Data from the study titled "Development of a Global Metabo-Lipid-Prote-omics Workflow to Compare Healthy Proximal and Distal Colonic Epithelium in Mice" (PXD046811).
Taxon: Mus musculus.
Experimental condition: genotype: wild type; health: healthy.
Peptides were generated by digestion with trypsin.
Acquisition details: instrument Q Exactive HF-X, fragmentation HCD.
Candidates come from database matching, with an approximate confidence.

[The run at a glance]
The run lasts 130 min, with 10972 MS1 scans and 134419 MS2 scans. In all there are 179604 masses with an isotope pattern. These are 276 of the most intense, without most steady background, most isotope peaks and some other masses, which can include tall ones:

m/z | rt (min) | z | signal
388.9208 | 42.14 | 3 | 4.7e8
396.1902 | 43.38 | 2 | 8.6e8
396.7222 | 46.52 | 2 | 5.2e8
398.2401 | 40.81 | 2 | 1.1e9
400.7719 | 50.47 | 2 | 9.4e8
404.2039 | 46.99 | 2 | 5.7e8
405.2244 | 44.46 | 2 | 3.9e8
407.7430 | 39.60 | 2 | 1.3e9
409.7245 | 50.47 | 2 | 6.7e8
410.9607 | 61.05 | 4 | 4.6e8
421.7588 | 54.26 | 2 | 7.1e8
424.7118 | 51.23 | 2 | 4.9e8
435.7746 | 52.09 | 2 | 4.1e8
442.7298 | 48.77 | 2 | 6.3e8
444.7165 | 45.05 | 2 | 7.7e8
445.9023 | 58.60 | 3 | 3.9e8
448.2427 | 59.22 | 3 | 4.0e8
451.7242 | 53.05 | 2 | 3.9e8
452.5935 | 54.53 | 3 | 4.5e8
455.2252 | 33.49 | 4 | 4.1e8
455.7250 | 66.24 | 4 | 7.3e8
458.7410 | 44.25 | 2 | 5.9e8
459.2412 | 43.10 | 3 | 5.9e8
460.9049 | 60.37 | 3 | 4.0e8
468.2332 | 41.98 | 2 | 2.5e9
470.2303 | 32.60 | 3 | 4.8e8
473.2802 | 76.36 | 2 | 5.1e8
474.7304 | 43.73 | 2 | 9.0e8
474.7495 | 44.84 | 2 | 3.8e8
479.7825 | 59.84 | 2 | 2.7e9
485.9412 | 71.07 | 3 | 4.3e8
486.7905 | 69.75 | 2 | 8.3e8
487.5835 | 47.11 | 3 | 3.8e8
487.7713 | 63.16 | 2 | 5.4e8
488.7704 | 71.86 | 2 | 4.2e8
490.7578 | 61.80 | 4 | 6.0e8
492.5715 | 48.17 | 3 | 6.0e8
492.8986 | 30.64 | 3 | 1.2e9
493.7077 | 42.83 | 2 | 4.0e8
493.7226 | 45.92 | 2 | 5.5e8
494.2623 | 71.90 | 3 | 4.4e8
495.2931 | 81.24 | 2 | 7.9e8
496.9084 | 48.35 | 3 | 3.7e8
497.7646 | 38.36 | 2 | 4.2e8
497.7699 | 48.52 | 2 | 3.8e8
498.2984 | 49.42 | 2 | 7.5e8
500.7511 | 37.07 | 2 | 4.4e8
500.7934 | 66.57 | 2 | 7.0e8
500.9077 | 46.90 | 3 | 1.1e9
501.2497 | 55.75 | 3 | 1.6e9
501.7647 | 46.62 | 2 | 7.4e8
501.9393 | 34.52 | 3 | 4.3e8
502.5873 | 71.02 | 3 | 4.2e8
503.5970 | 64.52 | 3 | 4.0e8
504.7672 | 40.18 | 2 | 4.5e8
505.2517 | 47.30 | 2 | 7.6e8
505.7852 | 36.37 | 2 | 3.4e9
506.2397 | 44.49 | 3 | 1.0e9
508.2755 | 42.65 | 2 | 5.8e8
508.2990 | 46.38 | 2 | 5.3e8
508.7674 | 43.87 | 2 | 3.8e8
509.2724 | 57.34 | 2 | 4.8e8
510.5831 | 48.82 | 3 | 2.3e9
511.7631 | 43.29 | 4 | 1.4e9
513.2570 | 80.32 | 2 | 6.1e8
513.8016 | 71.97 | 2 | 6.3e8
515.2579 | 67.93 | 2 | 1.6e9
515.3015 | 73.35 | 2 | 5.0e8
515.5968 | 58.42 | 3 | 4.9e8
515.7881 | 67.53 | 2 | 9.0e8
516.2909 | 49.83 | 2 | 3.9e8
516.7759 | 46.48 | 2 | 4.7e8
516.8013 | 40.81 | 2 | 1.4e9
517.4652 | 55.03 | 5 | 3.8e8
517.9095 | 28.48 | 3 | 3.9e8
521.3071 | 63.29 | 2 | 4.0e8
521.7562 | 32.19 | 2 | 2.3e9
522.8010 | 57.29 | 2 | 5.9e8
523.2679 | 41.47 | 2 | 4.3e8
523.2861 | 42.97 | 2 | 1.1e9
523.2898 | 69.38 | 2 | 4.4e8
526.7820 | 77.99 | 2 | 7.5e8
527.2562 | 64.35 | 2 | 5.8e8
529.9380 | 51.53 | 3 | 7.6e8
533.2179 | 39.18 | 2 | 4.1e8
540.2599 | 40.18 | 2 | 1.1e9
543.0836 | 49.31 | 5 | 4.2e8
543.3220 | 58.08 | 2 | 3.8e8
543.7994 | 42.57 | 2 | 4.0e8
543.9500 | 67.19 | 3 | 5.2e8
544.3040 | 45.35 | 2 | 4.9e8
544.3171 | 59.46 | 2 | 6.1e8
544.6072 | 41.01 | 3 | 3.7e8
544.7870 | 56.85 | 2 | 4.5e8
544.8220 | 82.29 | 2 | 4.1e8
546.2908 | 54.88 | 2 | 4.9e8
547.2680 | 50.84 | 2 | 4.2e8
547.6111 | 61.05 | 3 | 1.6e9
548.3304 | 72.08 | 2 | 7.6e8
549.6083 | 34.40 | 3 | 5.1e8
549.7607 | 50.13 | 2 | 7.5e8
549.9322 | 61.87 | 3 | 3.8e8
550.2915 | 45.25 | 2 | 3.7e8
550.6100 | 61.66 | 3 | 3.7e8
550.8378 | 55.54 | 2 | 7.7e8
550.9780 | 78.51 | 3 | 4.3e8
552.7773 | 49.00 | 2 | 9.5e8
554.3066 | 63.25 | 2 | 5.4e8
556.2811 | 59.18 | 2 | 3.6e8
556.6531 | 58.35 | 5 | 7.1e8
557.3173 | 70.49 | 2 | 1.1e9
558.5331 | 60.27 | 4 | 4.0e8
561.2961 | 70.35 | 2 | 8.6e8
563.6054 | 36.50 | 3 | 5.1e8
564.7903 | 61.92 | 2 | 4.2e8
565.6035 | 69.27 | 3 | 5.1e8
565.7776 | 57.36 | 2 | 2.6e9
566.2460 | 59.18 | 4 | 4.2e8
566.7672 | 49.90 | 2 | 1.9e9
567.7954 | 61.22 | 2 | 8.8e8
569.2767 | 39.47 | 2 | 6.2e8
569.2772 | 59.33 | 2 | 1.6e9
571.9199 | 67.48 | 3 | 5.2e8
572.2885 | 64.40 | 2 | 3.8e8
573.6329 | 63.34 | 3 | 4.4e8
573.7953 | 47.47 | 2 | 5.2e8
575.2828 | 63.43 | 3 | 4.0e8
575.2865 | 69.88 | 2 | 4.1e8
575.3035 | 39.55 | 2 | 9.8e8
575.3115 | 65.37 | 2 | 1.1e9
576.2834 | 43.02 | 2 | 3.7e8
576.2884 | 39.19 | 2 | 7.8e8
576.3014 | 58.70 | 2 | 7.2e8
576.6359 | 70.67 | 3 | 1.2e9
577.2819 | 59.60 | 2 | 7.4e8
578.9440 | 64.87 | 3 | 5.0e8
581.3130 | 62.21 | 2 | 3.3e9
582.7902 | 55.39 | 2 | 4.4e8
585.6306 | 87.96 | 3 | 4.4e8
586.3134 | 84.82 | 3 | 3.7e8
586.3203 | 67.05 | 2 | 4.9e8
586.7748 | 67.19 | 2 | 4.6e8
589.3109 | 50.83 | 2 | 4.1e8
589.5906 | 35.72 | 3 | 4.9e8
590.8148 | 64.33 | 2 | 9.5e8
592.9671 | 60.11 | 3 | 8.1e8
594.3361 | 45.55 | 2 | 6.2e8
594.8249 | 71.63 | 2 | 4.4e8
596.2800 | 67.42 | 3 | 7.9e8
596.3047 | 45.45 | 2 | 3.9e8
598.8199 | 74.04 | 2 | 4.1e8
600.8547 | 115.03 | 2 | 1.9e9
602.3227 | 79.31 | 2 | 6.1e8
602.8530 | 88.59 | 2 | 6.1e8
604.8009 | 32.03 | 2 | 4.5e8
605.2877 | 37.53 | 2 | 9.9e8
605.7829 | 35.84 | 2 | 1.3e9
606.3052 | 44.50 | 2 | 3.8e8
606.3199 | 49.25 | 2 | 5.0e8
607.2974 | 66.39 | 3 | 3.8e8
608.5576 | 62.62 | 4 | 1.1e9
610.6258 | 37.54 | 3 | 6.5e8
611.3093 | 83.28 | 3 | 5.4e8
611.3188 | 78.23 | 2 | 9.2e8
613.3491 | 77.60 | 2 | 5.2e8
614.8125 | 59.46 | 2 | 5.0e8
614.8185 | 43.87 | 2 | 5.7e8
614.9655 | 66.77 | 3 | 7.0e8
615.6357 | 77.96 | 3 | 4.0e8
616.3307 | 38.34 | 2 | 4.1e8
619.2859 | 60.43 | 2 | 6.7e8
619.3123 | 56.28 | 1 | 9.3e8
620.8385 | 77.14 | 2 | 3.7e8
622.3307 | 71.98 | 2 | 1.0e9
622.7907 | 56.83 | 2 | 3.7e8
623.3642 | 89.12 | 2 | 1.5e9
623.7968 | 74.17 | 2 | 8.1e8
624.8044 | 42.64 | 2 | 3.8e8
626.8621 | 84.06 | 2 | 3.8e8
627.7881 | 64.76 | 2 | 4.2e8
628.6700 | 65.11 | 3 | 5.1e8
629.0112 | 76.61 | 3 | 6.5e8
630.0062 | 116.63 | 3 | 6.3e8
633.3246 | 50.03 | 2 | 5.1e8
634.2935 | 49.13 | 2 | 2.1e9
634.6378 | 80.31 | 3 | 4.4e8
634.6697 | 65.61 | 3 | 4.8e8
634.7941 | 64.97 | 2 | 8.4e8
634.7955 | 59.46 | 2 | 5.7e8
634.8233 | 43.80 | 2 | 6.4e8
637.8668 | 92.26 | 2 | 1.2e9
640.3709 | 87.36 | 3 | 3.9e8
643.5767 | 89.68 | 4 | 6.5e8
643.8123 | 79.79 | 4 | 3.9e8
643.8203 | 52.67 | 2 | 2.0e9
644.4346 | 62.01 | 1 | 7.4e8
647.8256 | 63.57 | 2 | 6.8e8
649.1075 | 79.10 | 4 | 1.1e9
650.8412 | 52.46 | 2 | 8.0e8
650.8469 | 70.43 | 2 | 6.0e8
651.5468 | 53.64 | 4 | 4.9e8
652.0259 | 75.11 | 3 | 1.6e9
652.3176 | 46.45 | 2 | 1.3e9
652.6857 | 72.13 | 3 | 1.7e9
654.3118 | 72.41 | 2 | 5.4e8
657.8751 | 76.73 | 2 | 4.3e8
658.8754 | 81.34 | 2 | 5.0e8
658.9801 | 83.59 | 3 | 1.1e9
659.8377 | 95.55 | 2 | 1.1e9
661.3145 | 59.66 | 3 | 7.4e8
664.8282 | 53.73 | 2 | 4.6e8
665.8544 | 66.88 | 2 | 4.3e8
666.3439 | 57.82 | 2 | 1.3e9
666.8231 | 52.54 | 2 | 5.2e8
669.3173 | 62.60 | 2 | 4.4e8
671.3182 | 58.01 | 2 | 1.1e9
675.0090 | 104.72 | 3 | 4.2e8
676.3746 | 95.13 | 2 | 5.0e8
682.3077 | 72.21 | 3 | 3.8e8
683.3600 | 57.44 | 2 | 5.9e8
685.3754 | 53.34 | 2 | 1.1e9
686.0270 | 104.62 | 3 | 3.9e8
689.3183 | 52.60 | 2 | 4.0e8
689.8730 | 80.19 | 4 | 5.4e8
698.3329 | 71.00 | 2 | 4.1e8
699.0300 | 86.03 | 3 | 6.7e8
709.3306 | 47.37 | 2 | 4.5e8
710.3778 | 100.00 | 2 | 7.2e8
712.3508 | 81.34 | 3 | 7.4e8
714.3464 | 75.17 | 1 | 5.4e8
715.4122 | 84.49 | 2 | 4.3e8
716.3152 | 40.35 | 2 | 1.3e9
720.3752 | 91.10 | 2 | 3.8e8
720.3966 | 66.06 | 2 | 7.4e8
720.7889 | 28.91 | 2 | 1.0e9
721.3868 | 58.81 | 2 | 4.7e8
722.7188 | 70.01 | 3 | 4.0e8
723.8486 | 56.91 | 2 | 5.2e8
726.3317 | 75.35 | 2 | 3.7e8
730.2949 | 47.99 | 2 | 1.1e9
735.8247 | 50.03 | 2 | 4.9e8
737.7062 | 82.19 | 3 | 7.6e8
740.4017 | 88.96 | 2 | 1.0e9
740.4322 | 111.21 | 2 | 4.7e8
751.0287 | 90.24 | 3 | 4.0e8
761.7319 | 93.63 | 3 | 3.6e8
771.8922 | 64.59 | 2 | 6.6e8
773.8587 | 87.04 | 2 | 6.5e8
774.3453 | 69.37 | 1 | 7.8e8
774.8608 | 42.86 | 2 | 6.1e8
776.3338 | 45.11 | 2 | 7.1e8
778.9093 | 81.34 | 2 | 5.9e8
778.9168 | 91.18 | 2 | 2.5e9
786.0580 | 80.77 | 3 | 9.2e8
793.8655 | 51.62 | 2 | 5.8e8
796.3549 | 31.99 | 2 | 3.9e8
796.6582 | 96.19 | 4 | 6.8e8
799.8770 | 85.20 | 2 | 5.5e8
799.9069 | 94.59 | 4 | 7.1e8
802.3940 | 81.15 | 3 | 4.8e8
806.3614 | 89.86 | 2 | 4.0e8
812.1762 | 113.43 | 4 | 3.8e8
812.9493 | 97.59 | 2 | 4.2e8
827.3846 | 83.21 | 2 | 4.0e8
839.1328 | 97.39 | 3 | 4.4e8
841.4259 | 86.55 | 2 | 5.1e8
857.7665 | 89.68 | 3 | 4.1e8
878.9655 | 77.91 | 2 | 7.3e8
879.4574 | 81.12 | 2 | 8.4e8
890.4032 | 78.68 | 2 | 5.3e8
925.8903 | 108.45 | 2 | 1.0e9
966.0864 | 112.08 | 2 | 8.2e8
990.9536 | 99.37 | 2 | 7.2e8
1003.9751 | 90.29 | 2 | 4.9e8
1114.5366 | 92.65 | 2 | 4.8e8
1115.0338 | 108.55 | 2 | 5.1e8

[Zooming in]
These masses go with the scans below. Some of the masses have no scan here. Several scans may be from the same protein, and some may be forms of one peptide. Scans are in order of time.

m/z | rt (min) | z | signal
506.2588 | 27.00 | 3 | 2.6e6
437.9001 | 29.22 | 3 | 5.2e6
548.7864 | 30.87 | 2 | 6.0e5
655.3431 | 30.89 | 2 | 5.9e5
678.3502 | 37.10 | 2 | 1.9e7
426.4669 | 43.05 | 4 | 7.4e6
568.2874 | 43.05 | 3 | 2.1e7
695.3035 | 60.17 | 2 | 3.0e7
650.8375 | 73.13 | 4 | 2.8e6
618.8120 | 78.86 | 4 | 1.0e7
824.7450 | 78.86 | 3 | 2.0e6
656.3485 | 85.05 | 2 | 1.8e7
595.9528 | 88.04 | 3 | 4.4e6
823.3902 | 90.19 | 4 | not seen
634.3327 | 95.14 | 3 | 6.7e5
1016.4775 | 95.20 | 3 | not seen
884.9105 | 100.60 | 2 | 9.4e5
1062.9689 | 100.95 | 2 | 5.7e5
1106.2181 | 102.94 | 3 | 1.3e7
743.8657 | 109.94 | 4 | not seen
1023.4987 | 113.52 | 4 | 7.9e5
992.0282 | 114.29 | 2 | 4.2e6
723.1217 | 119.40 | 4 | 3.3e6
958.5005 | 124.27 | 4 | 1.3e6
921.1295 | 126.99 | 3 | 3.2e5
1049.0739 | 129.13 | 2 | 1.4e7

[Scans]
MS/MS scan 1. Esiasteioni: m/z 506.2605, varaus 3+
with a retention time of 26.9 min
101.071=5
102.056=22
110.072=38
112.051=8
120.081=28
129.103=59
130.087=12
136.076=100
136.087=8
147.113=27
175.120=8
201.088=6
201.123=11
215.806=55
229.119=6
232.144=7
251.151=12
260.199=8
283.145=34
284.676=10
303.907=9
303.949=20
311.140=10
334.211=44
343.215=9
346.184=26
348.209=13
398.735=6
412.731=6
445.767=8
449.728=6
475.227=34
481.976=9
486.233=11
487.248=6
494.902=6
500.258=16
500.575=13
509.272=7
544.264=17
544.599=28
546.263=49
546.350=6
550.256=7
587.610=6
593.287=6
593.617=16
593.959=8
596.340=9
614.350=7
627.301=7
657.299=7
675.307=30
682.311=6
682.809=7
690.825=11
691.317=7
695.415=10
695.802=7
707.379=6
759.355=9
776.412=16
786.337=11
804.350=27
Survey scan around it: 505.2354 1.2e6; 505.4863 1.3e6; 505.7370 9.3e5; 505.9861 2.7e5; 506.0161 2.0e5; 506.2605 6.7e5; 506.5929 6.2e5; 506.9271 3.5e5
Peaks accounted for: 175.12 = y1; 232.14 = y2; 346.18 = y3; 475.23 = y4; 546.26 = y5; 675.31 = y6; 804.35 = y7; 614.35 = b5; 657.30 = y6-H2O; 786.34 = y7-H2O; 596.34 = b5-H2O; 695.42 = b6-H2O; 348.21 = b6-H2O^2+; 412.73 = b7-H2O^2+; 102.06 = a1; 500.26 = precursor-H2O^3+
Plausible peptides:
1. EKKEVVEEAENGR | 99%
Source protein: Prothymosin alpha (Ptma, P26350)

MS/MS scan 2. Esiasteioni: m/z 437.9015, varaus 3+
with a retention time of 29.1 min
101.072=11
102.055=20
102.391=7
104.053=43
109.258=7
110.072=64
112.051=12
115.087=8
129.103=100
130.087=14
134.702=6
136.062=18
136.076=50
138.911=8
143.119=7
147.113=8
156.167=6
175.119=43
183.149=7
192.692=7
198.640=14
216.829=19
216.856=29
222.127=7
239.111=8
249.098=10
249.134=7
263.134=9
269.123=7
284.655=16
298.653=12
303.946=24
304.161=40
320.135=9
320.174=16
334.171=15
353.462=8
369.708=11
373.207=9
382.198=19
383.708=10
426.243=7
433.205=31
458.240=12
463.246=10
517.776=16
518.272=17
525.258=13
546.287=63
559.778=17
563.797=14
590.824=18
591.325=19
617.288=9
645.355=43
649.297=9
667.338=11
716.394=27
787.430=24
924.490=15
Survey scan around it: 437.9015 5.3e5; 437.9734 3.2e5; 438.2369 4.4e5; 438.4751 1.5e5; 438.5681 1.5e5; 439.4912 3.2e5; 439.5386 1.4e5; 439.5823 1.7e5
Peaks accounted for: 175.12 = y1; 304.16 = y2; 433.21 = y3; 546.29 = y4; 645.36 = y5; 716.39 = y6; 787.43 = y7; 924.49 = y8; 590.82 = y10^2+; 525.26 = b4; 263.13 = b4^2+; 298.65 = b5^2+; 667.34 = b6; 334.17 = b6^2+; 383.71 = b7^2+; 517.78 = y9-H2O^2+; 518.27 = y9-NH3^2+; 101.07 = Q immonium; 102.06 = E immonium; 104.05 = M immonium; 110.07 = H immonium; 591.33 = y10^2+ M+1
Plausible peptides:
1. MKQHAAVLEER | 99%
Source protein: Bifunctional 3'-phosphoadenosine 5'-phosphosulfate synthase 2 (Papss2, O88428)

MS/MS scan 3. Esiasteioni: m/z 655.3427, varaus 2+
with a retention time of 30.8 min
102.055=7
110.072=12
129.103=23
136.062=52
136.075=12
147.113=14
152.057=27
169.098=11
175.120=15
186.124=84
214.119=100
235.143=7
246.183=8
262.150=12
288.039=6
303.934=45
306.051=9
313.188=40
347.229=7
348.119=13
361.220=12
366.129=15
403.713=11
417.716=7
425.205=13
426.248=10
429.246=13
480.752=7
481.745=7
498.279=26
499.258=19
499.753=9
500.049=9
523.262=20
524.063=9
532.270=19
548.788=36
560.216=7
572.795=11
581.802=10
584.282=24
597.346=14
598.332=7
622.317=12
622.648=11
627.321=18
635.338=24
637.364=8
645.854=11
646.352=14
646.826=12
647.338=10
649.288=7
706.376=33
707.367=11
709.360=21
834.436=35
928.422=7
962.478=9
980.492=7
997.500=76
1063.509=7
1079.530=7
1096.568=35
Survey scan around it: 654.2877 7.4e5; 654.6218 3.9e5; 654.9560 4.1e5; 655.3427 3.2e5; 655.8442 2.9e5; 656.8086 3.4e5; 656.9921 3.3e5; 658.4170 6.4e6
Peaks accounted for: 175.12 = y1; 262.15 = y2; 361.22 = y3; 498.28 = y4; 635.34 = y5; 706.38 = y6; 834.44 = y7; 997.50 = y8; 499.26 = y8^2+; 1096.57 = y9; 548.79 = y9^2+; 214.12 = b2; 313.19 = b3; 186.12 = a2; 646.83 = precursor-NH3^2+; 110.07 = H immonium; 136.08 = Y immonium
Plausible peptides:
1. NVVYQAHHVSR | 99%
Source protein: Bifunctional 3'-phosphoadenosine 5'-phosphosulfate synthase 2 (Papss2, O88428)

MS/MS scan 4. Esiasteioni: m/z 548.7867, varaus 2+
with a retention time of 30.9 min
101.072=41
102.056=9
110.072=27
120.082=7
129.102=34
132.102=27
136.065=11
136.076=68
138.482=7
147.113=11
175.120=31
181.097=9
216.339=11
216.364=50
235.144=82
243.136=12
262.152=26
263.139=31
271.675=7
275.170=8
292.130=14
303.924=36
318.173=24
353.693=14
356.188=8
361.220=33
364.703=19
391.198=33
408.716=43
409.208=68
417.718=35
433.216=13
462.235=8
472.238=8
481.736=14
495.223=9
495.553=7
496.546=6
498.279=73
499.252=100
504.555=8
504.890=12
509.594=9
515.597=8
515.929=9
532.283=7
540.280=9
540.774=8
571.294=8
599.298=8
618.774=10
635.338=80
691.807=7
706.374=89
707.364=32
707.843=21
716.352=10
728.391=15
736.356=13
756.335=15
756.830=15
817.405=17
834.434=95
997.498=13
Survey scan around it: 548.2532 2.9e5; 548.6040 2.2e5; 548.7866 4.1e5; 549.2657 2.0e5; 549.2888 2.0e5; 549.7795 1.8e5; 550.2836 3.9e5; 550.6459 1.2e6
Relative to scan 3, this peptide measures about 213.11 Da lighter. The two peak together, so the shorter may have broken off the longer in the ion source. Shared peaks include scan 3's y2, y3, y4, y5, y6, y7, y8 and y8^2+.
Peaks accounted for: 175.12 = y1; 262.15 = y2; 361.22 = y3; 498.28 = y4; 635.34 = y5; 318.17 = y5^2+; 706.37 = y6; 353.69 = y6^2+; 834.43 = y7; 417.72 = y7^2+; 997.50 = y8; 499.25 = y8^2+; 263.14 = b2; 391.20 = b3; 462.24 = b4; 599.30 = b5; 736.36 = b6; 408.72 = y7-H2O^2+; 817.41 = b7-H2O; 409.21 = b7-H2O^2+; 235.14 = a2; 292.13 = YQ internal; 101.07 = Q immonium; 110.07 = H immonium; 136.08 = Y immonium
Plausible peptides:
1. VYQAHHVSR | 99%
Source protein: Bifunctional 3'-phosphoadenosine 5'-phosphosulfate synthase 2 (Papss2, O88428)

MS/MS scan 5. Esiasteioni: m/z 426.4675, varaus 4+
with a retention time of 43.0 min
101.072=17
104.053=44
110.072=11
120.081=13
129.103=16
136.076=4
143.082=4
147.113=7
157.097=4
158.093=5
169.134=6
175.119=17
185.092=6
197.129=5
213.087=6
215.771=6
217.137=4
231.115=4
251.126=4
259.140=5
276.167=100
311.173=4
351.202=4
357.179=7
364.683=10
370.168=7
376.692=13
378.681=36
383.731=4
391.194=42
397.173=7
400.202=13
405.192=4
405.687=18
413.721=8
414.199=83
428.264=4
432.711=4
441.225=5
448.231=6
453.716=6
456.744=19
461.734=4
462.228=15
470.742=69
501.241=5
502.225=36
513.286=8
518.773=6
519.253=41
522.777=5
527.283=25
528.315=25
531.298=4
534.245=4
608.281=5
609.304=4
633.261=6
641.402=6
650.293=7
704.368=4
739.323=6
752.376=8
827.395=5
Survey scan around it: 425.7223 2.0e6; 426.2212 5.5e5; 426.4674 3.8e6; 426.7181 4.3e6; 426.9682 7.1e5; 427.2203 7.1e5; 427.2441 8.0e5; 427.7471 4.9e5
Peaks accounted for: 175.12 = y1; 276.17 = y2; 391.19 = y3; 519.25 = y4; 650.29 = y5; 311.17 = b3; 448.23 = b4; 378.68 = b7^2+; 827.40 = b8; 414.20 = b8^2+; 470.74 = b9^2+; 527.28 = b10^2+; 158.09 = y1-NH3; 259.14 = y2-NH3; 501.24 = y4-H2O; 502.23 = y4-NH3; 251.13 = y4-H2O^2+; 633.26 = y5-NH3; 739.32 = b7-NH3; 370.17 = b7-NH3^2+; 405.19 = b8-H2O^2+; 405.69 = b8-NH3^2+; 461.73 = b9-H2O^2+; 462.23 = b9-NH3^2+; 518.77 = b10-NH3^2+; 169.13 = PV-CO internal; 197.13 = PV internal; 101.07 = Q immonium; 104.05 = M immonium; 110.07 = H immonium
Plausible peptides:
1. NPVHNGHALLMQDTR | 99%
Source protein: Bifunctional 3'-phosphoadenosine 5'-phosphosulfate synthase 2 (Papss2, O88428)

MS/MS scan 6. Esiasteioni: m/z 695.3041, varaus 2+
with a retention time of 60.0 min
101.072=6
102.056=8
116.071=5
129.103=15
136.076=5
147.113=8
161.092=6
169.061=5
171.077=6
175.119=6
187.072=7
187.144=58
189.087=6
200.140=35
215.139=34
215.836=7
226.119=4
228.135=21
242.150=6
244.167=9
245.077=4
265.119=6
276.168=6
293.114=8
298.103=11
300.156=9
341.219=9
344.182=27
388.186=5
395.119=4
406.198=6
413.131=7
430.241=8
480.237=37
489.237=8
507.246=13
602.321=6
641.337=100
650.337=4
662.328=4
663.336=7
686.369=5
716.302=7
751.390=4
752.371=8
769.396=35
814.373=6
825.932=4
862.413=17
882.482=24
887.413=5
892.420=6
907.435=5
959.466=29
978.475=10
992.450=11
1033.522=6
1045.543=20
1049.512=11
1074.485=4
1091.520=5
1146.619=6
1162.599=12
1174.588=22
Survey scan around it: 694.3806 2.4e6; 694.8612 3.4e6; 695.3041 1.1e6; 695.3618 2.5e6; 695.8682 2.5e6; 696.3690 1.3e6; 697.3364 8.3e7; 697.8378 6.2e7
Peaks accounted for: 147.11 = y1; 244.17 = y2; 650.34 = y6; 862.41 = y8; 959.47 = y9; 480.24 = y9^2+; 1074.49 = y10; 187.07 = b2; 129.10 = y1-H2O; 169.06 = b2-H2O; 298.10 = b3-H2O; 413.13 = b4-H2O; 102.06 = a1
Plausible peptides:
1. EGEDPPDGFMAPK | 99%
Source protein: Bifunctional 3'-phosphoadenosine 5'-phosphosulfate synthase 2 (Papss2, O88428)

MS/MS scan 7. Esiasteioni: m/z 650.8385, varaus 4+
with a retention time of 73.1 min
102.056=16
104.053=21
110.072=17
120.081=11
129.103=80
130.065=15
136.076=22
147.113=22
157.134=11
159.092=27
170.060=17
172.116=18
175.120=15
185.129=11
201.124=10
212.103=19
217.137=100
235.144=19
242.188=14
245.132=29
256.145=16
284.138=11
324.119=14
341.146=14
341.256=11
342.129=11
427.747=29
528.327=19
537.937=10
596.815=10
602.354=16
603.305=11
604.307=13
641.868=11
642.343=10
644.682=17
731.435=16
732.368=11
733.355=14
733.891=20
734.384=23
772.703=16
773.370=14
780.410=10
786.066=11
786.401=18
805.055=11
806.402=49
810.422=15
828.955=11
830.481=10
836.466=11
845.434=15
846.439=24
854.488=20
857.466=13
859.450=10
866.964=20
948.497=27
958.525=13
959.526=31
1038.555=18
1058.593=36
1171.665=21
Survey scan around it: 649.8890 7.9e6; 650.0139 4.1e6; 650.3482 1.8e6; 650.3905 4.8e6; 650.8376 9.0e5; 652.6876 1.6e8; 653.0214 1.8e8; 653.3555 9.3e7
Peaks accounted for: 147.11 = y1; 602.35 = y5; 836.47 = y7; 596.82 = y11^2+; 810.42 = y15^2+; 866.96 = y16^2+; 948.50 = y17^2+; 786.07 = y22^3+; 245.13 = b2; 129.10 = y1-H2O; 217.14 = a2; 341.15 = DPAG internal; 102.06 = E immonium; 104.05 = M immonium; 110.07 = H immonium; 120.08 = F immonium; 136.08 = Y immonium; 786.40 = y22^3+ M+1
Plausible peptides:
1. MIAGANFYIVGRDPAGMPHPETKK | 90%
Source protein: Bifunctional 3'-phosphoadenosine 5'-phosphosulfate synthase 2 (Papss2, O88428)

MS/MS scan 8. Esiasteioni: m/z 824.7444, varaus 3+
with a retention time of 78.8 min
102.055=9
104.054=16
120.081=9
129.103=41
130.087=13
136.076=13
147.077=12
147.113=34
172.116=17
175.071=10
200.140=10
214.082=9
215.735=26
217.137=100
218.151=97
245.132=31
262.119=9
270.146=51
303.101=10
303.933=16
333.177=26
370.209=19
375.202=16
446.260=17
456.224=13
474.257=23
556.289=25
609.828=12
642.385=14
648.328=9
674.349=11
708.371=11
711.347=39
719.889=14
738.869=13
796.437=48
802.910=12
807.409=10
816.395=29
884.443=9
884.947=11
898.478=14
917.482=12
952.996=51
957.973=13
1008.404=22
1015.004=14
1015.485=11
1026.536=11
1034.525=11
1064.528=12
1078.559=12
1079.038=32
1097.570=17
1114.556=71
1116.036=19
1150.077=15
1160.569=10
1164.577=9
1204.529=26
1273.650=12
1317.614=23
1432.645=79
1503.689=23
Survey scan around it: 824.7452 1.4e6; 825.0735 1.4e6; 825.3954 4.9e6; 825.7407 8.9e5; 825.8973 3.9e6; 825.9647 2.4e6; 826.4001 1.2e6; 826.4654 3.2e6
Compared with scan 7, this peptide measures about 128.11 Da lighter. The peaks in common include scan 7's b2 and y1. Shifted by that mass, divided by the ion's charge: scan 7's y16^2+ to 802.91 (y15^2+ here), y17^2+ to 884.44 (y16^2+ here).
Peaks accounted for: 147.11 = y1; 474.26 = y4; 708.37 = y6; 1064.53 = y10; 802.91 = y15^2+; 884.44 = y16^2+; 957.97 = y17^2+; 1015.00 = y18^2+; 1079.04 = y20^2+; 1114.56 = y21^2+; 245.13 = b2; 129.10 = y1-H2O; 130.09 = y1-NH3; 1317.61 = y12-H2O; 217.14 = a2; 102.06 = E immonium; 104.05 = M immonium; 120.08 = F immonium; 136.08 = Y immonium; 884.95 = y16^2+ M+1
Plausible peptides:
1. MIAGANFYIVGRDPAGMPHPETK | 90%
Source protein: Bifunctional 3'-phosphoadenosine 5'-phosphosulfate synthase 2 (Papss2, O88428)

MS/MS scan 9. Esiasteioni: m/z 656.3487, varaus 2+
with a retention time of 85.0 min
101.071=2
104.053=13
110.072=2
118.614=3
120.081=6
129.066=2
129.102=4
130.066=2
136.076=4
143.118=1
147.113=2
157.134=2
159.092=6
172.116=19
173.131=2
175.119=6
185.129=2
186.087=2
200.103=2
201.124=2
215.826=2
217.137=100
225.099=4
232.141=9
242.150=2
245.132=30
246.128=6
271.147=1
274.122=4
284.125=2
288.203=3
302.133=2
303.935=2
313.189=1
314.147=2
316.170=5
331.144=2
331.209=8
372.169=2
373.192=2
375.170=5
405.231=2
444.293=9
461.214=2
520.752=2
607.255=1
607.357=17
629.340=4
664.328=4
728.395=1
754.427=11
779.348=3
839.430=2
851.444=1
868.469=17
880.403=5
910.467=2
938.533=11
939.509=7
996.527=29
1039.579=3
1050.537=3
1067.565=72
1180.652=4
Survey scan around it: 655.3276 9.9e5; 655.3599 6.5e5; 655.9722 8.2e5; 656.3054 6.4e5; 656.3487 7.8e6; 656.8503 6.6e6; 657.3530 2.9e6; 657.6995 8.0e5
Peaks accounted for: 175.12 = y1; 232.14 = y2; 331.21 = y3; 444.29 = y4; 607.36 = y5; 754.43 = y6; 868.47 = y7; 939.51 = y8; 996.53 = y9; 1067.57 = y10; 1180.65 = y11; 245.13 = b2; 316.17 = b3; 373.19 = b4; 851.44 = y7-NH3; 1050.54 = y10-NH3; 217.14 = a2; 101.07 = AG-CO internal; 129.07 = AG internal; 157.13 = IA-CO internal; 185.13 = IA internal; 186.09 = AN internal; 200.10 = AGA internal; 242.15 = IAG internal; 313.19 = IAGA internal; 314.15 = AGAN internal; 104.05 = M immonium; 120.08 = F immonium; 136.08 = Y immonium
Plausible peptides:
1. MIAGANFYIVGR | 99%
Source protein: Bifunctional 3'-phosphoadenosine 5'-phosphosulfate synthase 2 (Papss2, O88428)
Apparently also in the isolation window: SHFEQWGTLTDC[Carbamidomethyl]VVMR (3+, m/z 655.97): 225.10 = b2; 372.17 = b3; 405.23 = y3; 664.33 = y5; 880.40 = y7

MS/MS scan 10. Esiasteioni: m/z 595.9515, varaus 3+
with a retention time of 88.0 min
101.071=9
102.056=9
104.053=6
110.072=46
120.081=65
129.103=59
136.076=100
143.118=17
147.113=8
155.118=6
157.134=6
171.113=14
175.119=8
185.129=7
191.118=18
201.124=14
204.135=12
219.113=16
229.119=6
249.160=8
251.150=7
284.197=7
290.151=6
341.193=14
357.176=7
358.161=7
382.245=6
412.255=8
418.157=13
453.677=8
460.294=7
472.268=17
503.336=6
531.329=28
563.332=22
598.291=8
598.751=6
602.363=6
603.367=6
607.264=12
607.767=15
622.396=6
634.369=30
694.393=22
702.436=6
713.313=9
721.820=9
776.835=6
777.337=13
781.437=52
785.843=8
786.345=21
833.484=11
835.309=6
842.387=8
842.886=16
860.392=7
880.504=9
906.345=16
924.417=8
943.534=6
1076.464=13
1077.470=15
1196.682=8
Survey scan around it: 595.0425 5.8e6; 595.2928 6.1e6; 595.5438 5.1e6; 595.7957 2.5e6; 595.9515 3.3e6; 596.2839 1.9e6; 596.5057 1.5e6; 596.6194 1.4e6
Peaks accounted for: 175.12 = y1; 563.33 = y4; 634.37 = y5; 781.44 = y6; 880.50 = y7; 835.31 = b7; 418.16 = b7^2+; 906.35 = b8; 453.68 = b8^2+; 357.18 = ADAV internal; 101.07 = Q immonium; 104.05 = M immonium; 120.08 = F immonium
Plausible peptides:
1. C[Carbamidomethyl]KDMNADAVFAFQLR | 90%
Source protein: Bifunctional 3'-phosphoadenosine 5'-phosphosulfate synthase 2 (Papss2, O88428)
Apparently also in the isolation window: KLAFAYLEDLHSEFDEQHGK (4+, m/z 595.04): 147.11 = y1; 204.14 = y2; 341.19 = y3; 460.29 = b4; 531.33 = b5; 598.29 = y5; 694.39 = b6; 860.39 = y7; 1076.46 = y9

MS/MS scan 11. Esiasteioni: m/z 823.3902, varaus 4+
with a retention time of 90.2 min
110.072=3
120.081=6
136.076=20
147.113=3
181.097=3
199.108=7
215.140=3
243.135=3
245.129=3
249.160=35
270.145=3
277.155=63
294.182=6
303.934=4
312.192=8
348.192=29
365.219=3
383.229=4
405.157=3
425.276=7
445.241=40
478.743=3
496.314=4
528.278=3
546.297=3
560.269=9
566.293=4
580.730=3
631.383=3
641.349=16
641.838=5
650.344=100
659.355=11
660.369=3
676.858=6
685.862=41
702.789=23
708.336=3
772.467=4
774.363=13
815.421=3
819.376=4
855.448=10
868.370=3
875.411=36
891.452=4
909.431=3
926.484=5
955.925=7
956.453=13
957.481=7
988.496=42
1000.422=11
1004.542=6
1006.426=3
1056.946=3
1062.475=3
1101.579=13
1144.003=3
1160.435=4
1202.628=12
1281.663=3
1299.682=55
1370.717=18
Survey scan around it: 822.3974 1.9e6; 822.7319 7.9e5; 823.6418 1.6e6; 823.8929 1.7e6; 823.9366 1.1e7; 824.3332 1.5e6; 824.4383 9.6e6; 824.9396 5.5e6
Peaks accounted for: 147.11 = y1; 708.34 = y6; 868.37 = y7; 819.38 = y14^2+; 955.93 = y16^2+; 1062.48 = y18^2+; 1144.00 = y19^2+; 566.29 = b5; 891.45 = b8; 1004.54 = b9; 1281.66 = b11; 110.07 = H immonium; 120.08 = F immonium; 136.08 = Y immonium
Plausible peptides:
1. LDSLHPDLIYNVSWNHNGSLFC[Carbamidomethyl]SAC[Carbamidomethyl]KDK | 90%
Source protein: Coronin-1B (Coro1b, Q9WUM3)
Apparently also in the isolation window: YLAPTILTDVDPNSK (2+, m/z 823.94): 277.16 = b2; 348.19 = b3; 445.24 = y4; 546.30 = b5; 560.27 = y5; 772.47 = b7; 774.36 = y7; 875.41 = y8; 988.50 = y9; 1101.58 = y10; 1202.63 = b11; 1299.68 = b12; 1370.72 = y13

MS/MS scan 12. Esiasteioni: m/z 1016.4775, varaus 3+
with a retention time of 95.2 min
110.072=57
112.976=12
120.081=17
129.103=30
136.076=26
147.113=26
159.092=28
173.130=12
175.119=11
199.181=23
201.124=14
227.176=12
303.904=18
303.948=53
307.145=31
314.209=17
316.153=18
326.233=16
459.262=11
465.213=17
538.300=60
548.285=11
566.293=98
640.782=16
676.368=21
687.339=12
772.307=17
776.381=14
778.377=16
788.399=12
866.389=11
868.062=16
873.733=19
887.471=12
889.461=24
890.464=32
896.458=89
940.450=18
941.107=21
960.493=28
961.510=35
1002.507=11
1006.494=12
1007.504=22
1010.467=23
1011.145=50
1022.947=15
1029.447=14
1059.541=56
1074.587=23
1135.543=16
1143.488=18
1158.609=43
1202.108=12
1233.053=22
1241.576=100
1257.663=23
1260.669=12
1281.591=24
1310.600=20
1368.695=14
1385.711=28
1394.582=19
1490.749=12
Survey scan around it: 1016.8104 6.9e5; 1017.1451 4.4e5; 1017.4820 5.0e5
Compared with scan 11, the neutral mass is about 243.12 Da lighter. The peaks in common include scan 11's b5 and y1. Moved by the same mass: that scan's y6 to 465.21 (y4 here).
Peaks accounted for: 147.11 = y1; 307.15 = y2; 465.21 = y4; 772.31 = y6; 1029.45 = y9; 1143.49 = y10; 640.78 = y11^2+; 1394.58 = y12; 1135.54 = y19^2+; 1241.58 = y21^2+; 316.15 = b3; 566.29 = b5; 778.38 = b7; 129.10 = y1-H2O; 1233.05 = y21-NH3^2+; 548.29 = b5-H2O; 201.12 = a2; 538.30 = a5; 1010.47 = precursor-H2O^3+; 110.07 = H immonium; 120.08 = F immonium; 136.08 = Y immonium; 159.09 = W immonium
Plausible peptides:
1. LDSLHPDLIYNVSWNHNGSLFC[Carbamidomethyl]SAC[Carbamidomethyl]K | 90%
Source protein: Coronin-1B (Coro1b, Q9WUM3)

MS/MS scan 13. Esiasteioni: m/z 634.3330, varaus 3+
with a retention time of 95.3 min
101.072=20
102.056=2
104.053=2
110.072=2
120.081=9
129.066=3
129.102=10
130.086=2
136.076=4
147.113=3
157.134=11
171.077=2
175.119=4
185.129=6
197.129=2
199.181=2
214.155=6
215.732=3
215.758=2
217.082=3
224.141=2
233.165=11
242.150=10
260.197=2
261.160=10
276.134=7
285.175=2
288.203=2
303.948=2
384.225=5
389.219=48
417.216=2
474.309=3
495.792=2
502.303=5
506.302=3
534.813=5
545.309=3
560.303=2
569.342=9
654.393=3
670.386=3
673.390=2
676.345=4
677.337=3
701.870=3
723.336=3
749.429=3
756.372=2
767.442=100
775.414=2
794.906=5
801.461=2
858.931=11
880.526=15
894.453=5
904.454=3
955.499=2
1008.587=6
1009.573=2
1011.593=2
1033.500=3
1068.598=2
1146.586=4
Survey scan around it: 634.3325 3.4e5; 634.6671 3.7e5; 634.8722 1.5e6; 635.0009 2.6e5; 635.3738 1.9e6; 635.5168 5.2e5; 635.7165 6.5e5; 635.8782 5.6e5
Peaks accounted for: 175.12 = y1; 288.20 = y2; 545.31 = y4; 676.35 = y5; 775.41 = y6; 904.45 = y7; 1033.50 = y8; 1146.59 = y9; 701.87 = y12^2+; 794.91 = y14^2+; 858.93 = y16^2+; 894.45 = y17^2+; 185.13 = b2; 242.15 = b3; 224.14 = b3-H2O; 157.13 = a2; 214.16 = a3; 101.07 = Q immonium; 102.06 = E immonium; 104.05 = M immonium
Plausible peptides:
1. LAGAGEAGKLEEVMQELR | 99%
Source protein: Coronin-1B (Coro1b, Q9WUM3)

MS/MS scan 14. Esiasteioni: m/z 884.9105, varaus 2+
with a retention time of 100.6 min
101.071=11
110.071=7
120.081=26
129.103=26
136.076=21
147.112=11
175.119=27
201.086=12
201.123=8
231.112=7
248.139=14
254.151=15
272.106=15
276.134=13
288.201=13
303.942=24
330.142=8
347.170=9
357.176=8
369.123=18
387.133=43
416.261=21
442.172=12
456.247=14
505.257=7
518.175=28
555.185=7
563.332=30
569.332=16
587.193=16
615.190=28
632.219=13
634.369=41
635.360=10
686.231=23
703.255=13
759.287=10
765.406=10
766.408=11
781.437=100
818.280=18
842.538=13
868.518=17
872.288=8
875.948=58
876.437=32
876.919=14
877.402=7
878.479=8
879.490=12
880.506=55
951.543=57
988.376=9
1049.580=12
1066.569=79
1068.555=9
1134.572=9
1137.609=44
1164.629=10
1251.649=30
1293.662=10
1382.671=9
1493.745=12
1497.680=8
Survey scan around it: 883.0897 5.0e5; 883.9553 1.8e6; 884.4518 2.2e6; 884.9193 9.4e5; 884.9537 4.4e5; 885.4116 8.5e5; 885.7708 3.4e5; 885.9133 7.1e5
Against scan 10, this peptide measures about 17.03 Da lighter. Shared peaks include that scan's y1, y4, y5, y6 and y7. Moved by the same mass: that scan's b7 to 818.28.
Peaks accounted for: 175.12 = y1; 288.20 = y2; 416.26 = y3; 563.33 = y4; 634.37 = y5; 781.44 = y6; 880.51 = y7; 951.54 = y8; 1066.57 = y9; 1137.61 = y10; 1251.65 = y11; 272.11 = b2; 387.13 = b3; 518.18 = b4; 632.22 = b5; 703.26 = b6; 818.28 = b7; 369.12 = b3-H2O; 615.19 = b5-NH3; 686.23 = b6-NH3; 872.29 = b8-NH3; 248.14 = FQ-CO internal; 276.13 = FQ internal; 347.17 = AFQ internal; 357.18 = ADAV internal; 101.07 = Q immonium; 120.08 = F immonium
Plausible peptides:
1. C[Pyro-carbamidomethyl]KDMNADAVFAFQLR | 75%
Source protein: Bifunctional 3'-phosphoadenosine 5'-phosphosulfate synthase 2 (Papss2, O88428), if the peptide is right

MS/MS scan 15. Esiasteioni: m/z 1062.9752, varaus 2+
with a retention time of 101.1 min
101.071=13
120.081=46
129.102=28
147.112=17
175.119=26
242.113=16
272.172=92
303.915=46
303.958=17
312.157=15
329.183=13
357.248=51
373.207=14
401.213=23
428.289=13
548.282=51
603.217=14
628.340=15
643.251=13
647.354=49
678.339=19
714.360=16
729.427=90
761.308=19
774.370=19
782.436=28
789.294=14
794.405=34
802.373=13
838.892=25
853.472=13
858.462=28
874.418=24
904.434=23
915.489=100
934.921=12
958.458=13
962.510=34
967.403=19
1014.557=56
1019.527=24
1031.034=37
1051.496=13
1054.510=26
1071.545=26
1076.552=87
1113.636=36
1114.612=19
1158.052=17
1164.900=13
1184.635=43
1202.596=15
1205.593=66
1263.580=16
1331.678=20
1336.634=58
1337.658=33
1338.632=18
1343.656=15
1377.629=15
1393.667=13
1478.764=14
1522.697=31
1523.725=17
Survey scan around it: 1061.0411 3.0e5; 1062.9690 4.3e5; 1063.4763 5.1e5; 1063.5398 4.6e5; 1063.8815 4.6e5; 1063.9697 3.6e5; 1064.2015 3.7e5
Peaks accounted for: 175.12 = y1; 272.17 = y2; 401.21 = y3; 548.28 = y4; 647.35 = y5; 962.51 = y8; 1019.53 = y9; 1076.55 = y10; 1205.59 = y11; 1336.63 = y12; 1522.70 = y13; 603.22 = b6; 789.29 = b7; 101.07 = a2; 761.31 = a7; 120.08 = F immonium
Plausible peptides:
1. AGQGC[Carbamidomethyl]EWMEGGPAFVFEPR | 90%
Source protein: Sedoheptulokinase (Shpk, Q9D5J6)

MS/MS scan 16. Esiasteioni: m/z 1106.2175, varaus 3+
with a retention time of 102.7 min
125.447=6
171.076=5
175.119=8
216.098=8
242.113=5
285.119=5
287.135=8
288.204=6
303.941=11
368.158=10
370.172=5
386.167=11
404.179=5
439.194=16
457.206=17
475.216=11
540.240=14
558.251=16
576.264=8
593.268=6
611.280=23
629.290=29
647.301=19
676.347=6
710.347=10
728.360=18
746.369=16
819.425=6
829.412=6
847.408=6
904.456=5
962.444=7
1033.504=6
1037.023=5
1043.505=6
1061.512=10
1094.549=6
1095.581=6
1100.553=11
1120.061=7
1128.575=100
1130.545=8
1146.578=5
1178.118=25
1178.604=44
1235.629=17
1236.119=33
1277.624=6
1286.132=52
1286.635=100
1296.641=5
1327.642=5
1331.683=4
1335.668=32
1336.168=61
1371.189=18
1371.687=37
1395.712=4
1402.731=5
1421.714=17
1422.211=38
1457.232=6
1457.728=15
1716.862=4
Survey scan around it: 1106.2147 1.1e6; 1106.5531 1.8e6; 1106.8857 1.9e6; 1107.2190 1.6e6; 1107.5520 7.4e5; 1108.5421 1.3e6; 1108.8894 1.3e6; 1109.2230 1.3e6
Compared with scan 13, the neutral mass is about 1415.65 Da heavier. The peaks in common include that scan's y1, y2, y5, y7, y8 and y9.
Peaks accounted for: 175.12 = y1; 288.20 = y2; 676.35 = y5; 904.46 = y7; 1033.50 = y8; 1146.58 = y9; 1331.68 = y11; 1402.73 = y12; 1716.86 = y16; 1128.58 = y22^2+; 1178.12 = y23^2+; 1235.63 = y24^2+; 1286.13 = y25^2+; 1335.67 = y26^2+; 1371.19 = y27^2+; 1421.71 = y28^2+; 1457.23 = y29^2+; 216.10 = b3; 404.18 = b5; 475.22 = b6; 576.26 = b7; 647.30 = b8; 746.37 = b9; 847.41 = b10; 962.44 = b11; 1061.51 = b12; 1120.06 = y22-NH3^2+; 1277.62 = y25-NH3^2+; 285.12 = b4-H2O; 386.17 = b5-H2O; 457.21 = b6-H2O; 558.25 = b7-H2O; 629.29 = b8-H2O; 728.36 = b9-H2O; 829.41 = b10-H2O; 1043.51 = b12-H2O; 819.43 = a10; 1100.55 = precursor-NH3^3+; 242.11 = PSG internal; 1286.64 = y25^2+ M+1; 1336.17 = y26^2+ M+1; 1371.69 = y27^2+ M+1; 1422.21 = y28^2+ M+1; 1457.73 = y29^2+ M+1
Plausible peptides:
1. SGASTATAVTDVPSGNLAGAGEAGKLEEVMQELR | 99%
Source protein: Coronin-1B (Coro1b, Q9WUM3)

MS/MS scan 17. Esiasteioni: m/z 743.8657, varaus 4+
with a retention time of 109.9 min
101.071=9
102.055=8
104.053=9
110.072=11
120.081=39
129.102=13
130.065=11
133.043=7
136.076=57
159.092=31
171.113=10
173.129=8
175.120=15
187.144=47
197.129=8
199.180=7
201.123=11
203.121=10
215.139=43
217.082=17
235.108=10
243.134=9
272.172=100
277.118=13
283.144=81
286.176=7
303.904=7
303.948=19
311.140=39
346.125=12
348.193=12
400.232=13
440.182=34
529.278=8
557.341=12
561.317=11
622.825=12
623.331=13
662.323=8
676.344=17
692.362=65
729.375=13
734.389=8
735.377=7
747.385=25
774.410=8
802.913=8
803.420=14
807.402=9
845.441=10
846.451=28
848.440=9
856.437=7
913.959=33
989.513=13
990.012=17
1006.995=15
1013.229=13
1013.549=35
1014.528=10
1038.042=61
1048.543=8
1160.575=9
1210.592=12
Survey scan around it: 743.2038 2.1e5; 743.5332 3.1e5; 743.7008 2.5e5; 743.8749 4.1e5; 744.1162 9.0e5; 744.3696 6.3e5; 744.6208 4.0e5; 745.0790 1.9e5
Peaks accounted for: 175.12 = y1; 400.23 = y3; 529.28 = y4; 734.39 = y12^2+; 802.91 = y13^2+; 989.51 = y16^2+; 1038.04 = y17^2+; 692.36 = y17^3+; 735.38 = y18^3+; 1210.59 = y20^2+; 807.40 = y20^3+; 311.14 = b2; 440.18 = b3; 283.14 = a2; 346.13 = TDE internal; 101.07 = Q immonium; 102.06 = E immonium; 110.07 = H immonium; 120.08 = F immonium; 136.08 = Y immonium; 803.42 = y13^2+ M+1; 990.01 = y16^2+ M+1
Plausible peptides:
1. YFEITDEPPYIHFLNTFTSKEPQR | 99%
Source protein: Coronin-1B (Coro1b, Q9WUM3)

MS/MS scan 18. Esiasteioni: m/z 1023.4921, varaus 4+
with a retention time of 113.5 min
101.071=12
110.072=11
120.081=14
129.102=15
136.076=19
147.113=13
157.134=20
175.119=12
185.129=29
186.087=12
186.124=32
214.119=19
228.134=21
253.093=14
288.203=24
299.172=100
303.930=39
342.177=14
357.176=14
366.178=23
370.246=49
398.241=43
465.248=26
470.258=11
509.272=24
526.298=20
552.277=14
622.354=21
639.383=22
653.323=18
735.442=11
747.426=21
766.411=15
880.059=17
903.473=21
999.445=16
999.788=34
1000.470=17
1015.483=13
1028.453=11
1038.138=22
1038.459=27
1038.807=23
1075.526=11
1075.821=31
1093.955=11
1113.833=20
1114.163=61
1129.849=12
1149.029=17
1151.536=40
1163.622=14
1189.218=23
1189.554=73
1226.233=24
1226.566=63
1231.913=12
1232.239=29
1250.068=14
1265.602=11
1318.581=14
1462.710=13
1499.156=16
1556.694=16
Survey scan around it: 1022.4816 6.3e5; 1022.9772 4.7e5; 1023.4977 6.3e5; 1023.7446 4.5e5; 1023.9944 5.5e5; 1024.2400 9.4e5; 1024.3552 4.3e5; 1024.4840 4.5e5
Peaks accounted for: 147.11 = y1; 552.28 = y6; 653.32 = y7; 766.41 = y8; 903.47 = y9; 1163.62 = y11; 1028.45 = y18^2+; 1149.03 = y21^2+; 1250.07 = y23^2+; 1318.58 = y24^2+; 999.45 = y28^3+; 1113.83 = y31^3+; 1151.54 = y32^3+; 1189.22 = y33^3+; 1231.91 = y34^3+; 185.13 = b2; 299.17 = b3; 398.24 = b4; 526.30 = b5; 639.38 = b6; 129.10 = y1-H2O; 509.27 = b5-NH3; 622.35 = b6-NH3; 735.44 = b7-NH3; 157.13 = a2; 370.25 = a4; 186.09 = AN internal; 186.12 = NV-CO internal; 214.12 = NV internal; 228.13 = VQ internal; 253.09 = HD internal; 342.18 = NVQ internal; 357.18 = DGAI internal; 470.26 = QLLD internal; 101.07 = Q immonium; 110.07 = H immonium; 120.08 = F immonium; 136.08 = Y immonium; 999.79 = y28^3+ M+1; 1114.16 = y31^3+ M+1; 1189.55 = y33^3+ M+1; 1232.24 = y34^3+ M+1
Plausible peptides:
1. LANVQLLDIDGGFVHSDGAISC[Carbamidomethyl]HDMFDFLHLTGGGYAK | 90%
Source protein: Platelet-activating factor acetylhydrolase IB subunit alpha2 (Pafah1b2, Q61206)

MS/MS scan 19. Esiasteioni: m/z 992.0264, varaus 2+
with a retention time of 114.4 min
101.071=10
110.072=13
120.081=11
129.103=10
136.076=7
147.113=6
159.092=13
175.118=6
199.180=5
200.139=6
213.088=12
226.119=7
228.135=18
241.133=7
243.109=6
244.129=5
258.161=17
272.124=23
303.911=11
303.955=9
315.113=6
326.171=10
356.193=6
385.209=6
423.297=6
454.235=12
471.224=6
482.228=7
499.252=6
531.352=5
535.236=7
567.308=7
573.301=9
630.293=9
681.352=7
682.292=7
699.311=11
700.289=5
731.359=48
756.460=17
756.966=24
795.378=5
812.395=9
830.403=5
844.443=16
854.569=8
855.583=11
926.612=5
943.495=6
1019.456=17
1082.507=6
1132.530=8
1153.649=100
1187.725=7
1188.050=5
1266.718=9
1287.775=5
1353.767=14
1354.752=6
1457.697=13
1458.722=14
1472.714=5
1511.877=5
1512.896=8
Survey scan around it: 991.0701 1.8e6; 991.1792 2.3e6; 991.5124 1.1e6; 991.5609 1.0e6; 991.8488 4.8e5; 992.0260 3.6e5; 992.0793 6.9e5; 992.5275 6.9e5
Peaks accounted for: 147.11 = y1; 535.24 = y5; 731.36 = y7; 844.44 = y8; 1153.65 = y11; 1353.77 = y13; 272.12 = b3; 385.21 = b4; 499.25 = b5; 630.29 = b6; 830.40 = b8; 129.10 = y1-H2O; 482.23 = b5-NH3; 699.31 = b7-H2O; 812.40 = b8-H2O; 244.13 = a3; 423.30 = IPIV internal
Plausible peptides:
1. DGVINMSIPIVLPVSADDK | 99%
Source protein: Bifunctional 3'-phosphoadenosine 5'-phosphosulfate synthase 2 (Papss2, O88428)
Apparently also in the isolation window: INQDPQVM[Oxidation]LAPLISIALK (2+, m/z 990.57): 228.14 = b2; 356.19 = b3; 471.22 = b4; 531.35 = y5; 854.57 = y8

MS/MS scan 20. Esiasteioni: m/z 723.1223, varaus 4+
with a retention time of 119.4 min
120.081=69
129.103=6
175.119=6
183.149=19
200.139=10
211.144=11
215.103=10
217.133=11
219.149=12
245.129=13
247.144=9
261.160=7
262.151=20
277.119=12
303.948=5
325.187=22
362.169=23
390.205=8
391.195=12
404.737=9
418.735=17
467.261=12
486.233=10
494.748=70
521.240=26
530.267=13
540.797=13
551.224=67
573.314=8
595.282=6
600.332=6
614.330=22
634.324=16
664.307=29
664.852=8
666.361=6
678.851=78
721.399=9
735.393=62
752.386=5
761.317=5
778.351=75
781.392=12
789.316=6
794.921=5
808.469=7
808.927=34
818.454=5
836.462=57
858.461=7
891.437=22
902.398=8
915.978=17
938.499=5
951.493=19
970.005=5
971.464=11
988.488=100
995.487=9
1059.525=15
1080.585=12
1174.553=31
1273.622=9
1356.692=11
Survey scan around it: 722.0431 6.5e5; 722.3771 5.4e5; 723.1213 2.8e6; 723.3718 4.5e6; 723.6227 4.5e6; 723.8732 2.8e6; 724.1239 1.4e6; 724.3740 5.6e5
Peaks accounted for: 175.12 = y1; 262.15 = y2; 391.20 = y3; 551.22 = y4; 664.31 = y5; 778.35 = y6; 891.44 = y7; 988.49 = y8; 494.75 = y8^2+; 1059.53 = y9; 530.27 = y9^2+; 1174.55 = y10; 1273.62 = y11; 666.36 = b6; 836.46 = b8; 418.74 = b8^2+; 467.26 = b9^2+; 1080.59 = b10; 540.80 = b10^2+; 614.33 = b11^2+; 1356.69 = b12; 678.85 = b12^2+; 735.39 = b13^2+; 808.93 = b14^2+; 858.46 = b15^2+; 915.98 = b16^2+; 951.49 = b17^2+; 971.46 = y8-NH3; 486.23 = y8-NH3^2+; 818.45 = b8-H2O; 808.47 = a8; 183.15 = LP-CO internal; 211.14 = LP internal; 215.10 = VD internal; 217.13 = PF-CO internal; 219.15 = FV-CO internal; 245.13 = PF internal; 247.14 = FV internal; 261.16 = IF internal; 277.12 = FE internal; 325.19 = PLN internal; 362.17 = FVD internal; 390.21 = FEI internal; 521.24 = PFFE internal; 634.32 = PFFEI internal; 781.39 = PFFEIF internal; 120.08 = F immonium
Plausible peptides:
1. KIHESAGLPFFEIFVDAPLNIC[Carbamidomethyl]ESR | 99%
Source protein: Bifunctional 3'-phosphoadenosine 5'-phosphosulfate synthase 2 (Papss2, O88428)

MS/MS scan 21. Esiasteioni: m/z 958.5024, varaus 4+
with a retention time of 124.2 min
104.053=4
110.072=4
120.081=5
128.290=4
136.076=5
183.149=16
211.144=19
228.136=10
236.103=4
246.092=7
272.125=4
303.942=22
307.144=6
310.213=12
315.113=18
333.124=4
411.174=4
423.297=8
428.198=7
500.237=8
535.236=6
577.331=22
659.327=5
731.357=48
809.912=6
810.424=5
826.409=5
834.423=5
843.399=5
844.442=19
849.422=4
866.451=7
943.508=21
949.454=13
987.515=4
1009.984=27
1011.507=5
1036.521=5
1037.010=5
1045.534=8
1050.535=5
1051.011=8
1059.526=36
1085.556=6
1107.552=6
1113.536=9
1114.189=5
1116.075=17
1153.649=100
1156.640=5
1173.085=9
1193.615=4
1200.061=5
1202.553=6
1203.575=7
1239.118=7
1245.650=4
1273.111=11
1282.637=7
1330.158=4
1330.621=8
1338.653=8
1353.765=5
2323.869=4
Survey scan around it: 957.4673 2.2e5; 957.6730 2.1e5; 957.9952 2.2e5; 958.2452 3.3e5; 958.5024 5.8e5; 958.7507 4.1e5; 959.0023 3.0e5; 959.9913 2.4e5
Peaks accounted for: 535.24 = y5; 731.36 = y7; 844.44 = y8; 943.51 = y9; 1153.65 = y11; 577.33 = y11^2+; 1353.77 = y13; 809.91 = b13^2+; 866.45 = b14^2+; 1009.98 = b17^2+; 1059.53 = b18^2+; 1116.08 = b19^2+; 1173.09 = b20^2+; 1338.65 = b23^2+; 987.52 = b8-H2O; 1051.01 = b18-NH3^2+; 1107.55 = b19-NH3^2+; 1273.11 = b22-H2O^2+; 1330.16 = b23-NH3^2+; 183.15 = IP-CO internal; 211.14 = IP internal; 228.14 = IN internal; 246.09 = NM internal; 272.13 = DGV internal; 310.21 = PIV internal; 315.11 = NMS-H2O internal; 333.12 = NMS internal; 423.30 = IPIV internal; 104.05 = M immonium; 110.07 = H immonium; 120.08 = F immonium; 136.08 = Y immonium
Plausible peptides:
1. EKEYLQTLHFDTLLDDGVINMSIPIVLPVSADDK selected as M+2 | 90%
Source protein: a variant or close relative of Bifunctional 3'-phosphoadenosine 5'-phosphosulfate synthase 2 (Papss2, O88428)

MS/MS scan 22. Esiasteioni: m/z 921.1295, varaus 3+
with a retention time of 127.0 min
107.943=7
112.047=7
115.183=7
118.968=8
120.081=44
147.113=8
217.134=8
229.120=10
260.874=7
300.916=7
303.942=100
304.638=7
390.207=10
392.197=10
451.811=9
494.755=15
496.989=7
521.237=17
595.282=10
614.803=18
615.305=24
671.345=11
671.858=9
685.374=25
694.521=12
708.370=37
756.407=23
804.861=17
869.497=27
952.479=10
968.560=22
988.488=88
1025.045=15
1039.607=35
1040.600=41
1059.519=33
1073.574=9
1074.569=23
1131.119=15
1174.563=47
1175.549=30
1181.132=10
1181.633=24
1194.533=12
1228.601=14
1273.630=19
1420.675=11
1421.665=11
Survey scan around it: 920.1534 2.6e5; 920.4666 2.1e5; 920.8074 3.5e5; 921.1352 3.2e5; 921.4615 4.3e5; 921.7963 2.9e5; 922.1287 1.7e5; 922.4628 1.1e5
Relative to scan 20, this peptide measures about 128.09 Da lighter. Recurring here: that scan's y8, y8^2+, y9, y10 and y11. Shifted by that mass, divided by the ion's charge: that scan's b8 to 708.37 (b7 here), b10 to 952.48 (b9 here), b12 to 1228.60 (b11 here), b12^2+ to 614.80 (b11^2+ here), b13^2+ to 671.35 (b12^2+ here).
Peaks accounted for: 988.49 = y8; 494.76 = y8^2+; 1059.52 = y9; 1174.56 = y10; 1273.63 = y11; 1420.68 = y12; 595.28 = b6; 708.37 = b7; 952.48 = b9; 1228.60 = b11; 614.80 = b11^2+; 671.35 = b12^2+; 392.20 = PFF internal; 521.24 = PFFE internal; 120.08 = F immonium; 615.31 = b11^2+ M+1
Plausible peptides:
1. IHESAGLPFFEIFVDAPLNIC[Carbamidomethyl]ESR | 90%
Source protein: Bifunctional 3'-phosphoadenosine 5'-phosphosulfate synthase 2 (Papss2, O88428)
Apparently also in the isolation window: ESQELAQHAAEIGADGIAVIAPFFFK (3+, m/z 920.47): 147.11 = y1; 685.37 = y5; 756.41 = y6; 869.50 = y7; 968.56 = y8; 1194.53 = b11

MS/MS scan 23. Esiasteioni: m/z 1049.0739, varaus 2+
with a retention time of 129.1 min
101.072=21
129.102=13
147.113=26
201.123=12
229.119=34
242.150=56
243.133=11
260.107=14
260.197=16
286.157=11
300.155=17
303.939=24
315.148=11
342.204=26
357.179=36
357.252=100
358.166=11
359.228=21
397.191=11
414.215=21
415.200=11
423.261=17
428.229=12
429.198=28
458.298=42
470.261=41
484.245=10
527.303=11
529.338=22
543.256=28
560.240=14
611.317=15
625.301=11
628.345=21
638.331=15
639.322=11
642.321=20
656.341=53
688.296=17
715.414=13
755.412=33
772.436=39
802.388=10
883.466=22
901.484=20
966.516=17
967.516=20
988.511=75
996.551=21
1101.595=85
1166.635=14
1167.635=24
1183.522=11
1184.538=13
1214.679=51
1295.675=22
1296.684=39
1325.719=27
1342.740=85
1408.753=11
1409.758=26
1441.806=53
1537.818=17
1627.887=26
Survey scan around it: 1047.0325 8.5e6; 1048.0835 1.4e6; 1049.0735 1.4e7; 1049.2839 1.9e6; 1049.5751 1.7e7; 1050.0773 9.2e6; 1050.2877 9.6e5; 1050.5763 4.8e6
Peaks accounted for: 147.11 = y1; 260.20 = y2; 357.25 = y3; 458.30 = y4; 529.34 = y5; 715.41 = y6; 772.44 = y7; 901.48 = y8; 988.51 = y9; 1101.60 = y10; 1214.68 = y11; 1342.74 = y12; 1441.81 = y13; 1627.89 = y14; 229.12 = b2; 342.20 = b3; 470.26 = b4; 656.34 = b5; 755.41 = b6; 883.47 = b7; 996.55 = b8; 1325.72 = b11; 129.10 = y1-H2O; 638.33 = b5-H2O; 201.12 = a2; 628.35 = a5; 242.15 = LQ internal; 286.16 = WV internal; 315.15 = QW internal; 357.18 = DLQ internal; 414.22 = QWV internal; 428.23 = LQW internal; 543.26 = DLQW internal; 101.07 = Q immonium
Plausible peptides:
1. LDLQWVQILSEGWATPLK | 99%
Source protein: Bifunctional 3'-phosphoadenosine 5'-phosphosulfate synthase 2 (Papss2, O88428)

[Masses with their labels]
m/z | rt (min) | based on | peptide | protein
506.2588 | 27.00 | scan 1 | EKKEVVEEAENGR | Ptma
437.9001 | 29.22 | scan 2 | MKQHAAVLEER | Papss2
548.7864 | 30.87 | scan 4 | VYQAHHVSR | Papss2
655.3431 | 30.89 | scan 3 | NVVYQAHHVSR | Papss2
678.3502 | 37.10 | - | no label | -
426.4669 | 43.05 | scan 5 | NPVHNGHALLMQDTR | Papss2
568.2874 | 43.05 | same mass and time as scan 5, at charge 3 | NPVHNGHALLMQDTR | Papss2
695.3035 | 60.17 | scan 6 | EGEDPPDGFMAPK | Papss2
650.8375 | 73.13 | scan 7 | MIAGANFYIVGRDPAGMPHPETKK | Papss2
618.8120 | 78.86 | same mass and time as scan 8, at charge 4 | MIAGANFYIVGRDPAGMPHPETK | Papss2
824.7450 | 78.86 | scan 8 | MIAGANFYIVGRDPAGMPHPETK | Papss2
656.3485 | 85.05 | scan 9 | MIAGANFYIVGR | Papss2
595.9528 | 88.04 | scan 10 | C[Carbamidomethyl]KDMNADAVFAFQLR | Papss2
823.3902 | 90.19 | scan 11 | LDSLHPDLIYNVSWNHNGSLFC[Carbamidomethyl]SAC[Carbamidomethyl]KDK | Coro1b
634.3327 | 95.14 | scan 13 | LAGAGEAGKLEEVMQELR | Coro1b
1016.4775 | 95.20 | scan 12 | LDSLHPDLIYNVSWNHNGSLFC[Carbamidomethyl]SAC[Carbamidomethyl]K | Coro1b
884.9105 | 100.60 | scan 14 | C[Pyro-carbamidomethyl]KDMNADAVFAFQLR (uncertain) | Papss2, if the peptide is right
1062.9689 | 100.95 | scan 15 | AGQGC[Carbamidomethyl]EWMEGGPAFVFEPR | Shpk
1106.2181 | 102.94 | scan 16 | SGASTATAVTDVPSGNLAGAGEAGKLEEVMQELR | Coro1b
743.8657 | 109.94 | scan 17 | YFEITDEPPYIHFLNTFTSKEPQR | Coro1b
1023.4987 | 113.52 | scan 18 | LANVQLLDIDGGFVHSDGAISC[Carbamidomethyl]HDMFDFLHLTGGGYAK | Pafah1b2
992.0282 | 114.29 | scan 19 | DGVINMSIPIVLPVSADDK | Papss2
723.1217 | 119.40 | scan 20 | KIHESAGLPFFEIFVDAPLNIC[Carbamidomethyl]ESR | Papss2
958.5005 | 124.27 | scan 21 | EKEYLQTLHFDTLLDDGVINMSIPIVLPVSADDK selected as M+2 | a variant or close relative of Papss2
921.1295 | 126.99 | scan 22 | IHESAGLPFFEIFVDAPLNIC[Carbamidomethyl]ESR | Papss2
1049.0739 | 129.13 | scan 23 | LDLQWVQILSEGWATPLK | Papss2

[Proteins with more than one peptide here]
- Scans 2, 3, 4, 5, 6, 7, 8, 9, 10, 19, 20, 21, 22 and 23: 14 peptides of Bifunctional 3'-phosphoadenosine 5'-phosphosulfate synthase 2 (Papss2, O88428) or of its close relatives. Scan 14 may belong here too.
- Scans 11, 12, 13, 16 and 17: 5 peptides of Coronin-1B (Coro1b, Q9WUM3). These scans cover residues 171-198, 294-317 and 423-456 of its 484 residues.